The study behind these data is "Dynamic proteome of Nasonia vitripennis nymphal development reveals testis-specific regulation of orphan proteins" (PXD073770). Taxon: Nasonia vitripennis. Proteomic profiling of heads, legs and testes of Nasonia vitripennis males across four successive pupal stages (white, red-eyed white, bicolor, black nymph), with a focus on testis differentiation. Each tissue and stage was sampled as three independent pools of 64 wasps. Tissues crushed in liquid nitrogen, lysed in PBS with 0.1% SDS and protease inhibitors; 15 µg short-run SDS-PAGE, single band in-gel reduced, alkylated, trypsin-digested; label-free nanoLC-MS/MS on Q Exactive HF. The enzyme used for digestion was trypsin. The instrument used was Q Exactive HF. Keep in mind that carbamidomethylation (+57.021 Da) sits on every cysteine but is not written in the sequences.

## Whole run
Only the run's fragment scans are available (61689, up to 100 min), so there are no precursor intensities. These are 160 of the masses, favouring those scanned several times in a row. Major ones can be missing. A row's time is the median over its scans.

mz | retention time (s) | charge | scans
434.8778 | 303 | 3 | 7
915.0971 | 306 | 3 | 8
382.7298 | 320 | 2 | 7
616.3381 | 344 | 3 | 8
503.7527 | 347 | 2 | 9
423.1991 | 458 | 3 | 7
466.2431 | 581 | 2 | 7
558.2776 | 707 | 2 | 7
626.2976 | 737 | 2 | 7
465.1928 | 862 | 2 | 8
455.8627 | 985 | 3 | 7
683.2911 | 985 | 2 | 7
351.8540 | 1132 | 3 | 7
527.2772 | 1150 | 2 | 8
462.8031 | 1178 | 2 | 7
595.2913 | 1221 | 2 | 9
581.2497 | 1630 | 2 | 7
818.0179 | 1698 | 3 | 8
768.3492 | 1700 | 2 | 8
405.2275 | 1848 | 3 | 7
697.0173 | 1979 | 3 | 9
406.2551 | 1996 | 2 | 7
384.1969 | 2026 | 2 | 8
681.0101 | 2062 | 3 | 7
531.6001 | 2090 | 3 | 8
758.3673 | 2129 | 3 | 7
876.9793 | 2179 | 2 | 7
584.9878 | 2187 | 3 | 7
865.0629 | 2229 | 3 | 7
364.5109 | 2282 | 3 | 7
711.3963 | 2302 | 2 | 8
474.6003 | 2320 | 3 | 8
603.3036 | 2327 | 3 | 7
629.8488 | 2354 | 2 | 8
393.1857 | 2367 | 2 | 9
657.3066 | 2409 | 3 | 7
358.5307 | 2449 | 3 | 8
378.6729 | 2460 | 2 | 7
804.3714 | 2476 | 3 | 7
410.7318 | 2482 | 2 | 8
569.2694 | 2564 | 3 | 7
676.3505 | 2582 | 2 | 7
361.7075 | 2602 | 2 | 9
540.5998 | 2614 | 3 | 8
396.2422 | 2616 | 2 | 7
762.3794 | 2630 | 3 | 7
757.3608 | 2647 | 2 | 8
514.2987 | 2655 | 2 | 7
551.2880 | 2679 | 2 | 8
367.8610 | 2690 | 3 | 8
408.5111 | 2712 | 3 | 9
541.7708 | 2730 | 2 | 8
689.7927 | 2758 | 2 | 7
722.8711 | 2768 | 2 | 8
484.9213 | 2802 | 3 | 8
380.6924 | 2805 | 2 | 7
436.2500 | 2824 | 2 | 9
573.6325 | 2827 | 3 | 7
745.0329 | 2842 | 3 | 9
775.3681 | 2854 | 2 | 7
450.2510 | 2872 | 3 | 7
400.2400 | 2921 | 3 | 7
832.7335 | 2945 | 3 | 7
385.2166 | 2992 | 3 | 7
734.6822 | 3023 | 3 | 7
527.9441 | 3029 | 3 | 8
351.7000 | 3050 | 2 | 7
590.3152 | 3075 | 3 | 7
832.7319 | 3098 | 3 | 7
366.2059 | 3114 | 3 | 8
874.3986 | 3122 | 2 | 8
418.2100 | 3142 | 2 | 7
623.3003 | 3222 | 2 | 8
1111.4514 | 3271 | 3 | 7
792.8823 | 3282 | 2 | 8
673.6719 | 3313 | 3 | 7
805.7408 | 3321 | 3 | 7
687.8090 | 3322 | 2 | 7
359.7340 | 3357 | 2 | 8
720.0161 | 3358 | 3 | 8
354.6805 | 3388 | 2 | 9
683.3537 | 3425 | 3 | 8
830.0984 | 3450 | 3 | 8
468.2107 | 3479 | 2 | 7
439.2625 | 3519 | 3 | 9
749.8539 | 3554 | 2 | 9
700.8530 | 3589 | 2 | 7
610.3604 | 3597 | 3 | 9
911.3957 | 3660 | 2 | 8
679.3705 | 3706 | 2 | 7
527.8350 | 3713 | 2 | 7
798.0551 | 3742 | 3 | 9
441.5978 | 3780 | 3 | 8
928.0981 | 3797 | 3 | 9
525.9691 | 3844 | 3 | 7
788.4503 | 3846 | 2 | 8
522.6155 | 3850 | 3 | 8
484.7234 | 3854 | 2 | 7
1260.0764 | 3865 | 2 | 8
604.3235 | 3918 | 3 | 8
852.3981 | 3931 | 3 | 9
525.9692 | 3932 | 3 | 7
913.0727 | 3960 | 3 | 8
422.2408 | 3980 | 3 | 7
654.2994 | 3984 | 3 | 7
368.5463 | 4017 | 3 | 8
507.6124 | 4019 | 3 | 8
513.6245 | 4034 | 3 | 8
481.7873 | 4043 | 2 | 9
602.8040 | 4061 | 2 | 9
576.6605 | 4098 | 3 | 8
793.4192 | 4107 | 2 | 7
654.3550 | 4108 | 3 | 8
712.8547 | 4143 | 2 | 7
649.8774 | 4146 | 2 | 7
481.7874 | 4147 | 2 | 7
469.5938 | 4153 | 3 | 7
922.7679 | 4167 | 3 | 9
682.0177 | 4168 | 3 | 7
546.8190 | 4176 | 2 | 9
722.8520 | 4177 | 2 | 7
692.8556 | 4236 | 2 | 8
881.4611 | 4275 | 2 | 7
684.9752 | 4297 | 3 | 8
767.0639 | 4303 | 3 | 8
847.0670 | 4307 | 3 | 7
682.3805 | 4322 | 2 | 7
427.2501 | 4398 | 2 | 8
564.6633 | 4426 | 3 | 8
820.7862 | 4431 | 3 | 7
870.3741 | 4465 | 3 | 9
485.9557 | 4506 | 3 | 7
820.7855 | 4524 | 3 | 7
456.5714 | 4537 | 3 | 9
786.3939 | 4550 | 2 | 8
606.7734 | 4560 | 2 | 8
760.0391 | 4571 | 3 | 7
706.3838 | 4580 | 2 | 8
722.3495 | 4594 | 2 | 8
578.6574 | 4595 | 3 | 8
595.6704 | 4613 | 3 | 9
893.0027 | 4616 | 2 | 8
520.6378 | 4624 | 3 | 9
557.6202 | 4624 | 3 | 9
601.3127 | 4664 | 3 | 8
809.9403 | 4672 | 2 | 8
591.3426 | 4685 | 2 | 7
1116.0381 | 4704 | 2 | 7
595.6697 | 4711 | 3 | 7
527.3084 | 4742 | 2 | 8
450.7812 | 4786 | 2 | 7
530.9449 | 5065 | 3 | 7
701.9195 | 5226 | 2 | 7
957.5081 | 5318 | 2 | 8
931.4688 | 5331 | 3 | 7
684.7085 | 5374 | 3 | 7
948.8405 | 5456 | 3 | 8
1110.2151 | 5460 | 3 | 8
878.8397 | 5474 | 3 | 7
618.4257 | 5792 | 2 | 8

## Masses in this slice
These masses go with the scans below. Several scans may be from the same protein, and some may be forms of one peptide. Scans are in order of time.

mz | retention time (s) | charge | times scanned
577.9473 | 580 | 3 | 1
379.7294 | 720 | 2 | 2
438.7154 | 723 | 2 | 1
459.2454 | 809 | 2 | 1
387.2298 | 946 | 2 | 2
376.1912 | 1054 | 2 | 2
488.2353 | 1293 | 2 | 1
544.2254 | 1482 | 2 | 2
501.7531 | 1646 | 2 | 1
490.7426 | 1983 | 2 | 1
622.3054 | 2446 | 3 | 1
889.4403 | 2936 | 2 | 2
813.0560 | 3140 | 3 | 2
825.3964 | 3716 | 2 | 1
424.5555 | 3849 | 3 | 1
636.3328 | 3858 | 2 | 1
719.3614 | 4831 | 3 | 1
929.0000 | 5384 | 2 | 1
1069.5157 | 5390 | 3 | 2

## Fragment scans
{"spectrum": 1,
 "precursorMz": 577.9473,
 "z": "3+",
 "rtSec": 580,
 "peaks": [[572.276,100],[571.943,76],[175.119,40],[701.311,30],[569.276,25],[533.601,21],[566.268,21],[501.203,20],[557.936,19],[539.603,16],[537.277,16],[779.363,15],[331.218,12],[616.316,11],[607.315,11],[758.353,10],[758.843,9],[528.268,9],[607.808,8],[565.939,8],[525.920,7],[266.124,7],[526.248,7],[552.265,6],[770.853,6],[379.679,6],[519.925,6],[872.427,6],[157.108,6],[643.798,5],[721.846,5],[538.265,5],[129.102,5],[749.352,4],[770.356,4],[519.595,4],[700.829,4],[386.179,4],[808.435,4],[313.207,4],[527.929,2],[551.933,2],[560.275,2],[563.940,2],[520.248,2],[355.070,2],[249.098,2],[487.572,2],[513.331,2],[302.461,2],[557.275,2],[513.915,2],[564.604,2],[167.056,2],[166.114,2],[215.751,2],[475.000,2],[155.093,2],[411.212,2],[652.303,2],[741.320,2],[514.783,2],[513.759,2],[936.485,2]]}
Peptide: DGGRDTRPGPYNDRR (90%)
From: RRM domain-containing protein (A0A7M7QR68)
Marked peaks:
  157.108 y1-H2O
  166.114 y2²⁺
  175.119 y1
  313.207 y2-H2O
  331.218 y2
  379.679 b7²⁺
  386.179 b4
  501.203 b5
  539.603 y14³⁺
  557.275 y9-NH3²⁺
  571.943 prec-H2O³⁺
  572.276 prec-NH3³⁺
  607.315 y10-H2O²⁺
  607.808 y10-NH3²⁺
  616.316 y10²⁺
  643.798 b12²⁺
  701.311 b13²⁺
  741.320 b7-NH3
  758.353 b7
  770.356 b14-H2O²⁺
  770.853 b14-NH3²⁺
  779.363 b14²⁺

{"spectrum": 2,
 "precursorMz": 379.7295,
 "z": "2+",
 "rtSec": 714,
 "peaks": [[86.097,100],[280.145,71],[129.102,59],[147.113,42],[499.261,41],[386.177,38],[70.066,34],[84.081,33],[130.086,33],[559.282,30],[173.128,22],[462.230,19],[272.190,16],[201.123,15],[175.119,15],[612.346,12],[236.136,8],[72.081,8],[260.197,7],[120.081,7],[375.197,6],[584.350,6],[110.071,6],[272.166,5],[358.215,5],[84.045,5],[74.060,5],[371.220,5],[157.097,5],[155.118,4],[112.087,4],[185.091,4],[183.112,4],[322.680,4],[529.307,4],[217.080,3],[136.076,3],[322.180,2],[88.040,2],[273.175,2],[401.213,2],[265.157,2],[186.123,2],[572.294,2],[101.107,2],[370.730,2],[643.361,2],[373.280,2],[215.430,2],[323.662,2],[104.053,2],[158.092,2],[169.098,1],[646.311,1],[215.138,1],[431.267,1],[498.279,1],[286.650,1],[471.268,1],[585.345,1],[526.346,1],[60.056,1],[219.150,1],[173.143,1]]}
Peptide: unassigned

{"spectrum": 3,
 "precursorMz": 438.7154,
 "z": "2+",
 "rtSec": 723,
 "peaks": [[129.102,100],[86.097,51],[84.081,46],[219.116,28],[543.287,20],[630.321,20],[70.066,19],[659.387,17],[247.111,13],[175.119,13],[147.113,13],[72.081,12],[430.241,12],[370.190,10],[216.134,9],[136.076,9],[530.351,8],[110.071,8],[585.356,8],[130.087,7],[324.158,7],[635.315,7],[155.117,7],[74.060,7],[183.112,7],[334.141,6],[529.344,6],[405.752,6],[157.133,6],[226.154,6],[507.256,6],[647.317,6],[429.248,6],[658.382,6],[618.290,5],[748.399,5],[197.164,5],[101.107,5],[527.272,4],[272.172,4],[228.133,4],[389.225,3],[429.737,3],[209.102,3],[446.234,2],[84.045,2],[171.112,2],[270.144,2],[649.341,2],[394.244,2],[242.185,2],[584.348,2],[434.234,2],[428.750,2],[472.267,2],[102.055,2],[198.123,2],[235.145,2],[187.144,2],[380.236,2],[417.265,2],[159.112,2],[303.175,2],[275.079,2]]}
Peptide: M(ox)VSPSSPR (99%)
From: RRM domain-containing protein (A0A7M7QR68)
Marked peaks:
  70.066 imm(P)
  72.081 imm(V)
  175.119 y1
  183.112 b2-CH4SO
  219.116 a2
  247.111 b2
  270.144 b3-CH4SO
  272.172 y2
  334.141 b3
  446.234 y4
  543.287 y5
  630.321 y6

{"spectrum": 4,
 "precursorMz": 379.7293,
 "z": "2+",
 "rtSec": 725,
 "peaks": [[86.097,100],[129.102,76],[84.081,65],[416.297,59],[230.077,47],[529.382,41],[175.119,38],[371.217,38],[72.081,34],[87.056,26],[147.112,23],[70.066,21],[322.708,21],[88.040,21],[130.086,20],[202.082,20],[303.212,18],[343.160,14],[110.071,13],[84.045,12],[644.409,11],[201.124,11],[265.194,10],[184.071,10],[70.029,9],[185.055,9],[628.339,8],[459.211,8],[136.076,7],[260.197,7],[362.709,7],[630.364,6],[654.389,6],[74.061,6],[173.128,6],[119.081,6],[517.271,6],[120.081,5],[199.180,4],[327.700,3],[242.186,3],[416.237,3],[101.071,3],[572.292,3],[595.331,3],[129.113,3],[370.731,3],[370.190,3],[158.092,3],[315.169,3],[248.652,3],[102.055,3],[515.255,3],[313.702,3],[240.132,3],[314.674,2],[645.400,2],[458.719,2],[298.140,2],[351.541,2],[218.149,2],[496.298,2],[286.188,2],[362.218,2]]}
Peptide: GGDLLKR (65%); or GDGLLKR (5%)
Two adjacent residues could be the other way round.
Marked peaks (best match):
  84.081 imm(K-NH3)
  86.097 imm(L/I)
  87.056 a2
  88.040 imm(D)
  129.113 imm(R)
  158.092 y1-NH3
  175.119 y1
  202.082 a3
  230.077 b3
  242.186 int LK
  265.194 y4²⁺
  286.188 y2-NH3
  303.212 y2
  313.702 y5-H2O²⁺
  322.708 y5²⁺
  343.160 b4
  371.217 prec-NH3²⁺
  416.297 y3
  529.382 y4
  644.409 y5

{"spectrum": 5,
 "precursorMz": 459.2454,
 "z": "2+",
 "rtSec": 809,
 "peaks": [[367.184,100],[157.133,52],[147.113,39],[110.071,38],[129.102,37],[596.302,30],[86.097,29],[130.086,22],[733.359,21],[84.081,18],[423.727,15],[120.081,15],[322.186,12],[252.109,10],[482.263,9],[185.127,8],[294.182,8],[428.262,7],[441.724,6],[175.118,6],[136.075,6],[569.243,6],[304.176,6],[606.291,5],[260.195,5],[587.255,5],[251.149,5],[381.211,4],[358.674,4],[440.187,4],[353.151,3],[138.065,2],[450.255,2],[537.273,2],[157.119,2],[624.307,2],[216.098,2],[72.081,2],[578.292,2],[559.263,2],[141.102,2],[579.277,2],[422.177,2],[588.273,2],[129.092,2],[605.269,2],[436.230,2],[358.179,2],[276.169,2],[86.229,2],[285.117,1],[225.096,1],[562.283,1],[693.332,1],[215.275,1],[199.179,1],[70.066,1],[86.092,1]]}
Peptide: ALHNTSFK (99%)
From: RRM domain-containing protein (A0A7M7QR68)
Marked peaks:
  84.081 imm(K-NH3)
  86.097 imm(L/I)
  110.071 imm(H)
  120.081 imm(F)
  129.102 y1-H2O
  130.086 y1-NH3
  147.113 y1
  157.133 a2
  185.127 b2
  216.098 int NT
  251.149 int LH
  252.109 int HN
  276.169 y2-H2O
  294.182 y2
  304.176 b3-H2O
  322.186 b3
  358.179 y6-H2O²⁺
  358.674 y6-NH3²⁺
  367.184 y6²⁺
  381.211 y3
  423.727 y7²⁺
  436.230 b4
  440.187 int HNTS
  482.263 y4
  537.273 b5
  578.292 y5-H2O
  579.277 y5-NH3
  596.302 y5
  606.291 b6-H2O
  624.307 b6
  733.359 y6

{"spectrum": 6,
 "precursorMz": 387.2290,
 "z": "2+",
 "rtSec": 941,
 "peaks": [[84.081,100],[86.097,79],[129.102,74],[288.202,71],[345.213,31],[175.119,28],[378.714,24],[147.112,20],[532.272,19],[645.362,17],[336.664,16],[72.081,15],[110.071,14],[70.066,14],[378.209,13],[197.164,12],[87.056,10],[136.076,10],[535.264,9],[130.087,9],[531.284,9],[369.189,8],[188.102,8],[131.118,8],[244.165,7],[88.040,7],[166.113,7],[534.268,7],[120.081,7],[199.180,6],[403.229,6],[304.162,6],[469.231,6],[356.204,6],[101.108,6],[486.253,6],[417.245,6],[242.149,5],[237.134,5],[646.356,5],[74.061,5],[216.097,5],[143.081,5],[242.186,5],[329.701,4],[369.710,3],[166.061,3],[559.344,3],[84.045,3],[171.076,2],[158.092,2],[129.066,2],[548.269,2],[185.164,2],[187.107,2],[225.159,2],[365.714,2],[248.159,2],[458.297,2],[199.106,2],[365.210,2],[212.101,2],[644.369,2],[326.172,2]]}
Peptide: KLAQEGK (45%)
Marked peaks:
  84.045 imm(E-H2O)
  84.081 imm(K-NH3)
  86.097 imm(L/I)
  101.108 a1
  129.102 y1-H2O
  130.087 y1-NH3
  147.112 y1
  187.107 y2-NH3
  225.159 b2-NH3
  242.186 b2
  378.714 prec-NH3²⁺
  532.272 y5
  645.362 y6

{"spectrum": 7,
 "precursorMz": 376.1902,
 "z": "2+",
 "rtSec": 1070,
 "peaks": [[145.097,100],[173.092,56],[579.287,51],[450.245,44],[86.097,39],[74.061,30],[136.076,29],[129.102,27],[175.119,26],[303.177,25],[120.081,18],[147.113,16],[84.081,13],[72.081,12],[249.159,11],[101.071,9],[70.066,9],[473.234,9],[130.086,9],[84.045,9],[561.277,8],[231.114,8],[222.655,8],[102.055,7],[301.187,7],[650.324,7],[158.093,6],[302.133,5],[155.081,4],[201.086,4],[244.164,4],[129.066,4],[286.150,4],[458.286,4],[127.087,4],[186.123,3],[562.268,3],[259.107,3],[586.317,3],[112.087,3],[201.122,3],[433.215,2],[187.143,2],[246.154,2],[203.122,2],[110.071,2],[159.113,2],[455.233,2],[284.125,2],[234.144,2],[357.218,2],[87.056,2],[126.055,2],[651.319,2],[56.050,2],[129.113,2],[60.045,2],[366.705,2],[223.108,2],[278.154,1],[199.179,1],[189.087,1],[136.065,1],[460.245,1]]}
Peptide: TAEFGAR (99%)
From: RRM domain-containing protein (A0A7M7QR68)
Marked peaks:
  74.061 a1
  84.045 imm(E-H2O)
  101.071 int GA-CO
  102.055 imm(E)
  112.087 imm(R-NH3)
  120.081 imm(F)
  129.066 int GA
  129.113 imm(R)
  145.097 a2
  155.081 b2-H2O
  158.093 y1-NH3
  173.092 b2
  175.119 y1
  201.086 int AE
  246.154 y2
  284.125 b3-H2O
  286.150 y3-NH3
  302.133 b3
  303.177 y3
  433.215 y4-NH3
  450.245 y4
  561.277 y5-H2O
  579.287 y5
  650.324 y6

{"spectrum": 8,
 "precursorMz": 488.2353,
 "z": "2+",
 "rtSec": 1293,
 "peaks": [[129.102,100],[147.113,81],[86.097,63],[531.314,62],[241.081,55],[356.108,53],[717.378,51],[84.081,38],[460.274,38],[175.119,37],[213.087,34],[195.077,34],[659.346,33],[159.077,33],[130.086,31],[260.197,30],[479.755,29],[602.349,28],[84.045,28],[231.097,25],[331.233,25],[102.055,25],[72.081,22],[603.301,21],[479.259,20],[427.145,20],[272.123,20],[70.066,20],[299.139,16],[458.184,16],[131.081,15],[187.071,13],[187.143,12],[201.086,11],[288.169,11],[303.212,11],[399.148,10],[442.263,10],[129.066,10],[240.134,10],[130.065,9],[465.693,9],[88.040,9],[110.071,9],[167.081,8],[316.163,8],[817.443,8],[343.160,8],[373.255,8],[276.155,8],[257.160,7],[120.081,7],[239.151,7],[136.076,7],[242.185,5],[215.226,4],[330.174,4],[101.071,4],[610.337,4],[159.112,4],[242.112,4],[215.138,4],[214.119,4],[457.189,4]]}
Peptide: EEDAAEAIK (99%)
From: RRM domain-containing protein (A0A7M7QR68)
Marked peaks:
  84.045 imm(E-H2O)
  84.081 imm(K-NH3)
  86.097 imm(L/I)
  88.040 imm(D)
  102.055 a1
  129.102 y1-H2O
  130.086 y1-NH3
  147.113 y1
  159.077 int DA-CO
  187.071 int DA
  201.086 int AE
  231.097 a2
  241.081 b2-H2O
  242.185 y2-H2O
  260.197 y2
  272.123 int AAE
  331.233 y3
  343.160 int AAEA
  356.108 b3-H2O
  427.145 b4-H2O
  442.263 y4-H2O
  460.274 y4
  531.314 y5
  602.349 y6
  717.378 y7

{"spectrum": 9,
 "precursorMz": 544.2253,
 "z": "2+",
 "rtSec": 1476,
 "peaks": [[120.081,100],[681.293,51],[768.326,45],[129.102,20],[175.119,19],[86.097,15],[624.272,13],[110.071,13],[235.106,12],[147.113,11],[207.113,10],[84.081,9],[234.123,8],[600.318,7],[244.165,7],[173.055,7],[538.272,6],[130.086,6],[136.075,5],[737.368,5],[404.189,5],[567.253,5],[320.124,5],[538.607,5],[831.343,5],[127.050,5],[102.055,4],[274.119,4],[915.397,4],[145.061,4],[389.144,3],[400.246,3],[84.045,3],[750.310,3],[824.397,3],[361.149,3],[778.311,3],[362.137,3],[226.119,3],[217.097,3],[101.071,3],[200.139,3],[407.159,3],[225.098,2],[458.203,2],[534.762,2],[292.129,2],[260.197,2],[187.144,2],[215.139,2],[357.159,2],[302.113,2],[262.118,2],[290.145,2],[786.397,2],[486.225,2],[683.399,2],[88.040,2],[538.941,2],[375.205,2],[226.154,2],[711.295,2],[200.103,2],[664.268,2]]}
Peptide: GDFSGGYNDR (99%)
From: RRM domain-containing protein (A0A7M7QR68)
Marked peaks:
  88.040 imm(D)
  120.081 imm(F)
  136.075 imm(Y)
  145.061 a2
  173.055 b2
  175.119 y1
  207.113 int FS-CO
  217.097 int FS-H2O
  235.106 int FS
  290.145 y2
  292.129 a3
  302.113 b3-H2O
  320.124 b3
  389.144 b4-H2O
  404.189 y3
  407.159 b4
  458.203 y8²⁺
  567.253 y4
  624.272 y5
  664.268 y6-NH3
  681.293 y6
  750.310 y7-H2O
  768.326 y7
  915.397 y8

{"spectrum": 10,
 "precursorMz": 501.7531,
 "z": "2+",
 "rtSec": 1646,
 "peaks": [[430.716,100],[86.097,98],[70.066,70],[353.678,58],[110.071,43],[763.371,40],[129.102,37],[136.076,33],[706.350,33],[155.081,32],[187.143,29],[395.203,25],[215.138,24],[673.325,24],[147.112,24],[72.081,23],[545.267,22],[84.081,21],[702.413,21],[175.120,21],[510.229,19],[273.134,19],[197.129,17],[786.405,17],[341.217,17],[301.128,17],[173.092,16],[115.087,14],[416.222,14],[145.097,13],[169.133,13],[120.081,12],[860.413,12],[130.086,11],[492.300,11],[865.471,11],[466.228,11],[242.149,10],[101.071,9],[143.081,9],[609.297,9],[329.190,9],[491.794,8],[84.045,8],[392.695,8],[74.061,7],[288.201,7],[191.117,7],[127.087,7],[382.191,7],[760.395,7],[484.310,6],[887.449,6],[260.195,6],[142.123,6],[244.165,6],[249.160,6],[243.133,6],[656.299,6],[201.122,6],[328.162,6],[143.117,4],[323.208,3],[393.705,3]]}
Peptide: AAPGPVDYGR (99%)
From: RRM domain-containing protein (A0A7M7QR68)
Marked peaks:
  70.066 imm(P)
  72.081 imm(V)
  115.087 a2
  136.076 imm(Y)
  143.081 b2
  175.120 y1
  353.678 y6²⁺
  382.191 y7²⁺
  395.203 y3
  430.716 y8²⁺
  466.228 int PGPVD
  510.229 y4
  609.297 y5
  706.350 y6
  763.371 y7

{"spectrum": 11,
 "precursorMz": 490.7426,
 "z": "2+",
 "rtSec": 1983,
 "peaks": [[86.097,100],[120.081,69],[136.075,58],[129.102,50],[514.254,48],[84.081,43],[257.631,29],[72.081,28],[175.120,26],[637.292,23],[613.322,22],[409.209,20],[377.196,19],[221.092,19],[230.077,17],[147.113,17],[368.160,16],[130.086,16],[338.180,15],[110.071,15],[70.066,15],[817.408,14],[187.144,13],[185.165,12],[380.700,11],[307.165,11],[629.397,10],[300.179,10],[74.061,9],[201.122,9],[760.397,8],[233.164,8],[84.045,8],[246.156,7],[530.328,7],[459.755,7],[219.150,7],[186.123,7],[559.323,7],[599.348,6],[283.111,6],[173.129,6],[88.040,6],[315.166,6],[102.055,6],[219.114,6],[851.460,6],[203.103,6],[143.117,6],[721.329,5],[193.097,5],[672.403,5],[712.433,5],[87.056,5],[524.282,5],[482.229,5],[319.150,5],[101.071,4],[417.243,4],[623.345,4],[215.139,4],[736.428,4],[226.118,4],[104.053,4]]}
Peptide: YGFVHMAR (99%)
From: RRM domain-containing protein (A0A7M7QR68)
Marked peaks:
  72.081 imm(V)
  104.053 imm(M)
  110.071 imm(H)
  120.081 imm(F)
  136.075 imm(Y)
  175.120 y1
  193.097 a2
  221.092 b2
  246.156 y2
  257.631 y4²⁺
  307.165 y5²⁺
  368.160 b3
  377.196 y3
  380.700 y6²⁺
  409.209 y7²⁺
  482.229 prec-NH3²⁺
  514.254 y4
  613.322 y5
  760.397 y6
  817.408 y7

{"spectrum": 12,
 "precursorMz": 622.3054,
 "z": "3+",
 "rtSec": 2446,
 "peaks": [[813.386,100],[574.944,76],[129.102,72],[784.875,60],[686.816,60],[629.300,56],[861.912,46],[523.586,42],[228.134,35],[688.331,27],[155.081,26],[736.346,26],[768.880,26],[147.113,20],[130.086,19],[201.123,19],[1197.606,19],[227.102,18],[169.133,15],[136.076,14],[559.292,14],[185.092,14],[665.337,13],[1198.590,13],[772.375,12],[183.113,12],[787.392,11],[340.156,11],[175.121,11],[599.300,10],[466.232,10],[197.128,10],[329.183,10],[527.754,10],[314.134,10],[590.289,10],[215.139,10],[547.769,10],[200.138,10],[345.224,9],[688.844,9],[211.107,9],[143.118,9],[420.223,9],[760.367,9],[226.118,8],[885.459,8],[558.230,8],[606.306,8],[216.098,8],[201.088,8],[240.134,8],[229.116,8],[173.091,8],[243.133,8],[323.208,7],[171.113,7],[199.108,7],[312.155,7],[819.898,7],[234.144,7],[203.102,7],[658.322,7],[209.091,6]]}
Compared with scan 10, this peptide measures about 862.40 Da heavier. Shared peaks include scan 10's y1. Moved by the same mass, divided by the ion's charge: that scan's y6²⁺ to 784.875 (y14²⁺ here), y7²⁺ to 813.386 (y15²⁺ here), y8²⁺ to 861.912 (y16²⁺ here).
Peptide: AAPGPVDYGRTDNFTAGR (99%)
From: RRM domain-containing protein (A0A7M7QR68)
Marked peaks:
  136.076 imm(Y)
  175.121 y1
  226.118 int APG
  240.134 b3
  312.155 int PVD
  466.232 int PGPVD
  547.769 y10²⁺
  574.944 y16³⁺
  590.289 b7-H2O
  629.300 y11²⁺
  665.337 y6
  686.816 y12²⁺
  736.346 y13²⁺
  784.875 y14²⁺
  813.386 y15²⁺
  861.912 y16²⁺

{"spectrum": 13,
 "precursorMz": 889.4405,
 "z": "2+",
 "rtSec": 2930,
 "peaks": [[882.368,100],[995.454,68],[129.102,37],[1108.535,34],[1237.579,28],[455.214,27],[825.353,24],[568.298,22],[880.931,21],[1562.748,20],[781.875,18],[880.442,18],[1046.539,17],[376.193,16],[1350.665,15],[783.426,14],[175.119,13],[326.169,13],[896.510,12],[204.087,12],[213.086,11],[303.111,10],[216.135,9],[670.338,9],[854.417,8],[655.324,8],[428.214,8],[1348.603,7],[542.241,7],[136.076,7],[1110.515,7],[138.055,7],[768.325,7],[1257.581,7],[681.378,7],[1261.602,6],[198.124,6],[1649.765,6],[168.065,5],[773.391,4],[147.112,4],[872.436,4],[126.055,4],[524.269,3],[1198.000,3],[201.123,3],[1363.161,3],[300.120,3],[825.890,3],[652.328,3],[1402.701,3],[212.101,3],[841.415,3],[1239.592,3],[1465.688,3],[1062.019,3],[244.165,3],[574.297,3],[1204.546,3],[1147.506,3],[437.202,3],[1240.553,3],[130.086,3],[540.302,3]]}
Peptide: KSPDLEIIGGGGYDNSR (99%)
From: Multifunctional fusion protein (A0A7M7LJ07)
Marked peaks:
  136.076 imm(Y)
  175.119 y1
  198.124 b2-H2O
  213.086 int PD
  216.135 b2
  300.120 int SPD
  326.169 int PDL
  376.193 y3
  428.214 b4
  455.214 int PDLE
  524.269 b5-NH3
  568.298 int PDLEI
  652.328 b6-H2O
  670.338 b6
  681.378 int PDLEII
  768.325 y7
  781.875 y15²⁺
  783.426 b7
  825.353 y8
  880.442 prec-H2O²⁺
  880.931 prec-NH3²⁺
  882.368 y9
  896.510 b8
  995.454 y10
  1108.535 y11
  1237.579 y12
  1350.665 y13
  1402.701 b14
  1465.688 y14
  1562.748 y15
  1649.765 y16

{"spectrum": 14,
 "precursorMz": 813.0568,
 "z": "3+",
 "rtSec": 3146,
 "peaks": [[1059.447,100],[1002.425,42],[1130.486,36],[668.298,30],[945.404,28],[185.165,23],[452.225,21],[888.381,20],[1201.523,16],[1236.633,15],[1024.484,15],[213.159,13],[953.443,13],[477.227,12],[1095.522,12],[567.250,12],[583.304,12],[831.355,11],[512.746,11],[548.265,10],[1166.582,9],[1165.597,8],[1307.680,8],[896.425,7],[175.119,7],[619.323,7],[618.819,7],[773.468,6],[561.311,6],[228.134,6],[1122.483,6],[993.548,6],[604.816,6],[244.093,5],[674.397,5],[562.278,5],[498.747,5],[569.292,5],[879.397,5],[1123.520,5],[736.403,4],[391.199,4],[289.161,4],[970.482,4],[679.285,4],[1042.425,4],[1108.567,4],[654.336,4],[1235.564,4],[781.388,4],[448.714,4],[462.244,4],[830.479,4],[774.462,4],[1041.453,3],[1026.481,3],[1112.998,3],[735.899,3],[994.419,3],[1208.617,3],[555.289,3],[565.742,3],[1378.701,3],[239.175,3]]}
Peptide: VLPIHNVGYDGAAAGGGGYTDYNR (99%)
From: RRM domain-containing protein (A0A7M7QR68)
Marked peaks:
  175.119 y1
  185.165 a2
  213.159 b2
  244.093 int DGA
  289.161 y2
  452.225 y3
  462.244 int PIHN
  561.311 int PIHNV
  565.742 y11²⁺
  567.250 y4
  583.304 b11²⁺
  618.819 b12²⁺
  619.323 b12²⁺ M+1
  654.336 b13²⁺
  668.298 y5
  674.397 b6
  773.468 b7
  830.479 b8
  831.355 y6
  888.381 y7
  945.404 y8
  993.548 b9
  1002.425 y9
  1042.425 y10-NH3
  1059.447 y10
  1108.567 b10
  1112.998 y22²⁺
  1123.520 b23-NH3²⁺
  1130.486 y11
  1165.597 b11
  1201.523 y12
  1236.633 b12
  1307.680 b13
  1378.701 b14

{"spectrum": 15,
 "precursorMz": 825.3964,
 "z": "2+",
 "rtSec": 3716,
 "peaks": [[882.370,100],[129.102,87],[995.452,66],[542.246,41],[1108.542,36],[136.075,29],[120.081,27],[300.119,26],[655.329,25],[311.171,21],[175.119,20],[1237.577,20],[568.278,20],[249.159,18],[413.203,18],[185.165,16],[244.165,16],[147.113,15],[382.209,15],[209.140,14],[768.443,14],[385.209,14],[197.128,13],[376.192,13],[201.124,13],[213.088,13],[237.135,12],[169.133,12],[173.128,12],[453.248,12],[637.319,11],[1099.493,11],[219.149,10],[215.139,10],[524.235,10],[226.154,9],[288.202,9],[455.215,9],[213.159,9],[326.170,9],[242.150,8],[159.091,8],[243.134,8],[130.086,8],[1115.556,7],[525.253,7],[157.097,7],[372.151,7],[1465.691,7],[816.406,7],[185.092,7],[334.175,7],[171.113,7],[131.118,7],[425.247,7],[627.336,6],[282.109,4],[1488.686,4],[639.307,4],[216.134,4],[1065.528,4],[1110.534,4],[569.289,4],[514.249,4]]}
Against scan 13, the neutral mass is about 128.09 Da lighter. Shared peaks include that scan's y1, y3, y9, y10, y11, y12 and y14. Moved by the same mass: scan 13's b4 to 300.119 (b3 here), b6 to 542.246 (b5 here), b7 to 655.329 (b6 here).
Peptide: SPDLEIIGGGGYDNSR (90%)
From: Multifunctional fusion protein (A0A7M7LJ07)
Marked peaks:
  136.075 imm(Y)
  157.097 a2
  171.113 int IG
  175.119 y1
  185.092 b2
  213.088 int PD
  215.139 int LE-CO
  243.134 int LE
  282.109 b3-H2O
  300.119 b3
  326.170 int PDL
  376.192 y3
  385.209 a4
  413.203 b4
  455.215 int PDLE
  514.249 a5
  524.235 b5-H2O
  542.246 b5
  627.336 a6
  637.319 b6-H2O
  655.329 b6
  882.370 y9
  995.452 y10
  1108.542 y11
  1237.577 y12
  1465.691 y14

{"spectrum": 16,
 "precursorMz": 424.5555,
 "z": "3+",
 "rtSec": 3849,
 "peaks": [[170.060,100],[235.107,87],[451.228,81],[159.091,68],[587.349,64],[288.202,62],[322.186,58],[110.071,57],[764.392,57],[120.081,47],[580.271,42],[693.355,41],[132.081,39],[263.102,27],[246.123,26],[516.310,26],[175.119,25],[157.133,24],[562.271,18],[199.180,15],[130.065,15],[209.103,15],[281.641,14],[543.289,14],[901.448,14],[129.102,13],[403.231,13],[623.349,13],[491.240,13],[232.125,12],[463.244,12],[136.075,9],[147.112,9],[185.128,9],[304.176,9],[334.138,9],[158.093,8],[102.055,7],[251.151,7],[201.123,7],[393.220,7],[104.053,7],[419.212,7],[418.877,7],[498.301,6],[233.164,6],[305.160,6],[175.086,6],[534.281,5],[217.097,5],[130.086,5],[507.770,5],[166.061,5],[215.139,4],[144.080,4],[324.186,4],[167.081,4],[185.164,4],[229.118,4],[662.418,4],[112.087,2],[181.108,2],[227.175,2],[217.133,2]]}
Peptide: WAIHALEEFR (99%)
From: Multifunctional fusion protein (A0A7M7LJ07)
Marked peaks:
  102.055 imm(E)
  110.071 imm(H)
  112.087 imm(R-NH3)
  120.081 imm(F)
  157.133 int AI-CO
  158.093 y1-NH3
  159.091 imm(W)
  175.119 y1
  181.108 int HA-CO
  185.128 int AI
  209.103 int HA
  251.151 int IH
  304.176 y2-H2O
  305.160 y2-NH3
  322.186 y2
  393.220 int AIHA
  418.877 prec-NH3³⁺
  419.212 prec-NH3³⁺ M+1
  451.228 y3
  507.770 y8²⁺
  534.281 y9-H2O²⁺
  543.289 y9²⁺
  580.271 y4
  693.355 y5
  764.392 y6
  901.448 y7

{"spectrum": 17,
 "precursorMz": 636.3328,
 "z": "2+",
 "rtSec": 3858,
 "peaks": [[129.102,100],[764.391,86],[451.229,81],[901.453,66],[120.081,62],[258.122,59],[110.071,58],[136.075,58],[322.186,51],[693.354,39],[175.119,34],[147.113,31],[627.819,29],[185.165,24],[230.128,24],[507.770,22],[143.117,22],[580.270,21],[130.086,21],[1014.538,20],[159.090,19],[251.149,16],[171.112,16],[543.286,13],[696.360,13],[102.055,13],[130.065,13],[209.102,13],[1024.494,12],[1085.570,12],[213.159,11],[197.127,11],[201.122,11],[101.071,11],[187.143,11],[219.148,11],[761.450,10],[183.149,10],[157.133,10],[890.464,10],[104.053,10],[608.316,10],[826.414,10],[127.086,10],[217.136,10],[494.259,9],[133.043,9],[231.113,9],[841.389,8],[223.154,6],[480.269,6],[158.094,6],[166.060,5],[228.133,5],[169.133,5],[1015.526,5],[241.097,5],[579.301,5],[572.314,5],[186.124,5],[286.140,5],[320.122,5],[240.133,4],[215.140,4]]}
Same neutral mass as scan 16, in a different charge state and at about the same time. The peaks in common include scan 16's y2, y3, y4, y5, y6, y7, y8²⁺ and y9²⁺.
Peptide: WAIHALEEFR (99%)
From: Multifunctional fusion protein (A0A7M7LJ07)
Marked peaks:
  102.055 imm(E)
  110.071 imm(H)
  120.081 imm(F)
  158.094 y1-NH3
  159.090 imm(W)
  175.119 y1
  209.102 int HA
  223.154 int IH-CO
  230.128 a2
  251.149 int IH
  258.122 b2
  322.186 y2
  451.229 y3
  507.770 y8²⁺
  543.286 y9²⁺
  579.301 b5
  580.270 y4
  627.819 prec-NH3²⁺
  693.354 y5
  764.391 y6
  901.453 y7
  1014.538 y8
  1085.570 y9

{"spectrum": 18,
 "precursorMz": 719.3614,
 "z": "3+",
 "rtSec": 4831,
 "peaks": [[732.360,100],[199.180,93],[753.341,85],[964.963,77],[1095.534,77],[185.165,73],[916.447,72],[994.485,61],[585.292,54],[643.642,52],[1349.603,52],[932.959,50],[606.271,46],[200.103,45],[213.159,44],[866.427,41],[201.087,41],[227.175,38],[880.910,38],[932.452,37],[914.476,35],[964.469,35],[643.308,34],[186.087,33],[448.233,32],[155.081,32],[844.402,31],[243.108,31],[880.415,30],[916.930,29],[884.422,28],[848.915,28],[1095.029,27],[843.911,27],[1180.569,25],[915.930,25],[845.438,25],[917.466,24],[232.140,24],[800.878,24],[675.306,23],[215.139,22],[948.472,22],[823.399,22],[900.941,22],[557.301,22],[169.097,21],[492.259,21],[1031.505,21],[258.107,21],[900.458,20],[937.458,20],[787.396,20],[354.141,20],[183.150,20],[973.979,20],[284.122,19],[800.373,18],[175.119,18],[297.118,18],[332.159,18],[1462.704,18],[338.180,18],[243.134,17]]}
Peptide: LVESSTPYALTGAIFSQDEK (90%)
From: Multifunctional fusion protein (A0A7M7LJ07)
Marked peaks:
  185.165 a2
  213.159 b2
  332.159 int PYA
  606.271 y5
  753.341 y6
  866.427 y7
  937.458 y8
  948.472 b9
  994.485 y9
  1095.534 y10

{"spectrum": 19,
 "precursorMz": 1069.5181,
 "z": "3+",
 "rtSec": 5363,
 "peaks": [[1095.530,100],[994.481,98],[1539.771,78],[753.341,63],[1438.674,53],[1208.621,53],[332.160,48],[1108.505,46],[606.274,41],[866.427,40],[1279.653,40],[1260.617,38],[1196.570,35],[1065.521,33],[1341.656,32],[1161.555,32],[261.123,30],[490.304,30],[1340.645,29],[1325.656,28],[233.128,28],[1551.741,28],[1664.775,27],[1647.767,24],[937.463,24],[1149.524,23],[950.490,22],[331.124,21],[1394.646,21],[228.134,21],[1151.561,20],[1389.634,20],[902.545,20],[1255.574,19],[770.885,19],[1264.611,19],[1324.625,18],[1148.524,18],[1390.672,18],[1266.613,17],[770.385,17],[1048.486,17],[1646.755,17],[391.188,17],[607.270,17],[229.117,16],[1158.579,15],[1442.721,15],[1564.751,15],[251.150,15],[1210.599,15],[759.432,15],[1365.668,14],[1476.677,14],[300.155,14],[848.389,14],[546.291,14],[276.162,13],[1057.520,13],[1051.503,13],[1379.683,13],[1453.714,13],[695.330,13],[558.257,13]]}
Peptide: DTNLDETMKLVESSTPYALTGAIFSQDEK picked at isotope +3 (99%)
From: Multifunctional fusion protein (A0A7M7LJ07)
Marked peaks:
  228.134 int NL
  229.117 int LD
  233.128 int PY-CO
  261.123 int PY
  331.124 b3
  332.160 int PYA
  391.188 y3
  546.291 int PYALT
  606.274 y5
  695.330 b12²⁺
  753.341 y6
  770.385 y14²⁺
  770.885 y14²⁺ M+1
  866.427 y7
  937.463 y8
  994.481 y9
  1095.530 y10
  1161.555 b10
  1208.621 y11
  1260.617 b11
  1279.653 y12
  1389.634 b12
  1442.721 y13
  1476.677 b13
  1539.771 y14
  1646.755 b15-H2O
  1647.767 b15-NH3
  1664.775 b15

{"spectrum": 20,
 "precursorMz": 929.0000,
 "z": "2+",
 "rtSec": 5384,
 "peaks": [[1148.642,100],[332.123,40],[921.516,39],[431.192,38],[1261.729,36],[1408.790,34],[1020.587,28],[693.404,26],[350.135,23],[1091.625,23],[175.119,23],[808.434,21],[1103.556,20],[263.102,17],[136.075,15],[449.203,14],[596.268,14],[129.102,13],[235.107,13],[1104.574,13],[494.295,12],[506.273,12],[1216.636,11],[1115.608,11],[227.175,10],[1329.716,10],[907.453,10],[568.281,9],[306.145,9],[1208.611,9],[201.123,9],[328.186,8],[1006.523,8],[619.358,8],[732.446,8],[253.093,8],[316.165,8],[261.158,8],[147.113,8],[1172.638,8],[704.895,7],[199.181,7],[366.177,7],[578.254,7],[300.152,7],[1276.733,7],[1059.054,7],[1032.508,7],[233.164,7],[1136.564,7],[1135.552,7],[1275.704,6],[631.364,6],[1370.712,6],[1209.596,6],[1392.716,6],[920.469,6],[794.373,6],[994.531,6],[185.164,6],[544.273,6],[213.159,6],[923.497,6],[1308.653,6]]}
Peptide: DFSVFLGAVIDATAFKR (99%)
From: Multifunctional fusion protein (A0A7M7LJ07)
Marked peaks:
  175.119 y1
  185.164 int VI-CO
  213.159 int VI
  233.164 int FL-CO
  235.107 a2
  261.158 int FL
  263.102 b2
  328.186 int VID
  332.123 b3-H2O
  350.135 b3
  431.192 b4-H2O
  449.203 b4
  568.281 a5
  578.254 b5-H2O
  596.268 b5
  631.364 y12²⁺
  693.404 y6
  704.895 y13²⁺
  808.434 y7
  921.516 y8
  1020.587 y9
  1091.625 y10
  1148.642 y11
  1261.729 y12
  1408.790 y13

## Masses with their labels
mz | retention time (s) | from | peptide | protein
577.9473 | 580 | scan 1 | DGGRDTRPGPYNDRR | RRM domain-containing protein (A0A7M7QR68)
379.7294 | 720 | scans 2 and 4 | GGDLLKR (uncertain) | -
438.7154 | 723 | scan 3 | M(ox)VSPSSPR | RRM domain-containing protein (A0A7M7QR68)
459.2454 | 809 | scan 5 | ALHNTSFK | RRM domain-containing protein (A0A7M7QR68)
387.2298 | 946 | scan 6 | KLAQEGK (only a guess) | -
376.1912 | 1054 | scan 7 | TAEFGAR | RRM domain-containing protein (A0A7M7QR68)
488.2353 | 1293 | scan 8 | EEDAAEAIK | RRM domain-containing protein (A0A7M7QR68)
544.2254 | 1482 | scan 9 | GDFSGGYNDR | RRM domain-containing protein (A0A7M7QR68)
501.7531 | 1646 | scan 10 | AAPGPVDYGR | RRM domain-containing protein (A0A7M7QR68)
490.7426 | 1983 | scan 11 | YGFVHMAR | RRM domain-containing protein (A0A7M7QR68)
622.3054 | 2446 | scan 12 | AAPGPVDYGRTDNFTAGR | RRM domain-containing protein (A0A7M7QR68)
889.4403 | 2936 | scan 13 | KSPDLEIIGGGGYDNSR | Multifunctional fusion protein (A0A7M7LJ07)
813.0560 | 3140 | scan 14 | VLPIHNVGYDGAAAGGGGYTDYNR | RRM domain-containing protein (A0A7M7QR68)
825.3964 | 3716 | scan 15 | SPDLEIIGGGGYDNSR | Multifunctional fusion protein (A0A7M7LJ07)
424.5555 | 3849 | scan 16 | WAIHALEEFR | Multifunctional fusion protein (A0A7M7LJ07)
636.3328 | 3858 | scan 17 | WAIHALEEFR | Multifunctional fusion protein (A0A7M7LJ07)
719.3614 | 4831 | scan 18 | LVESSTPYALTGAIFSQDEK | Multifunctional fusion protein (A0A7M7LJ07)
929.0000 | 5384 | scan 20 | DFSVFLGAVIDATAFKR | Multifunctional fusion protein (A0A7M7LJ07)
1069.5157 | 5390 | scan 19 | DTNLDETMKLVESSTPYALTGAIFSQDEK picked at isotope +3 | Multifunctional fusion protein (A0A7M7LJ07)

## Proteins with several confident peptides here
- Scans 1, 3, 5, 7, 8, 9, 10, 11, 12 and 14: 10 peptides of RRM domain-containing protein (A0A7M7QR68). These scans cover residues 6-13, 50-74, 107-145, 154-163, 212-218 and 253-270 of its 384 residues.
- Scans 13, 15, 16, 17, 18, 19 and 20: 6 peptides of Multifunctional fusion protein (A0A7M7LJ07). These scans cover residues 387-403, 413-429 and 464-502 of its 568 residues.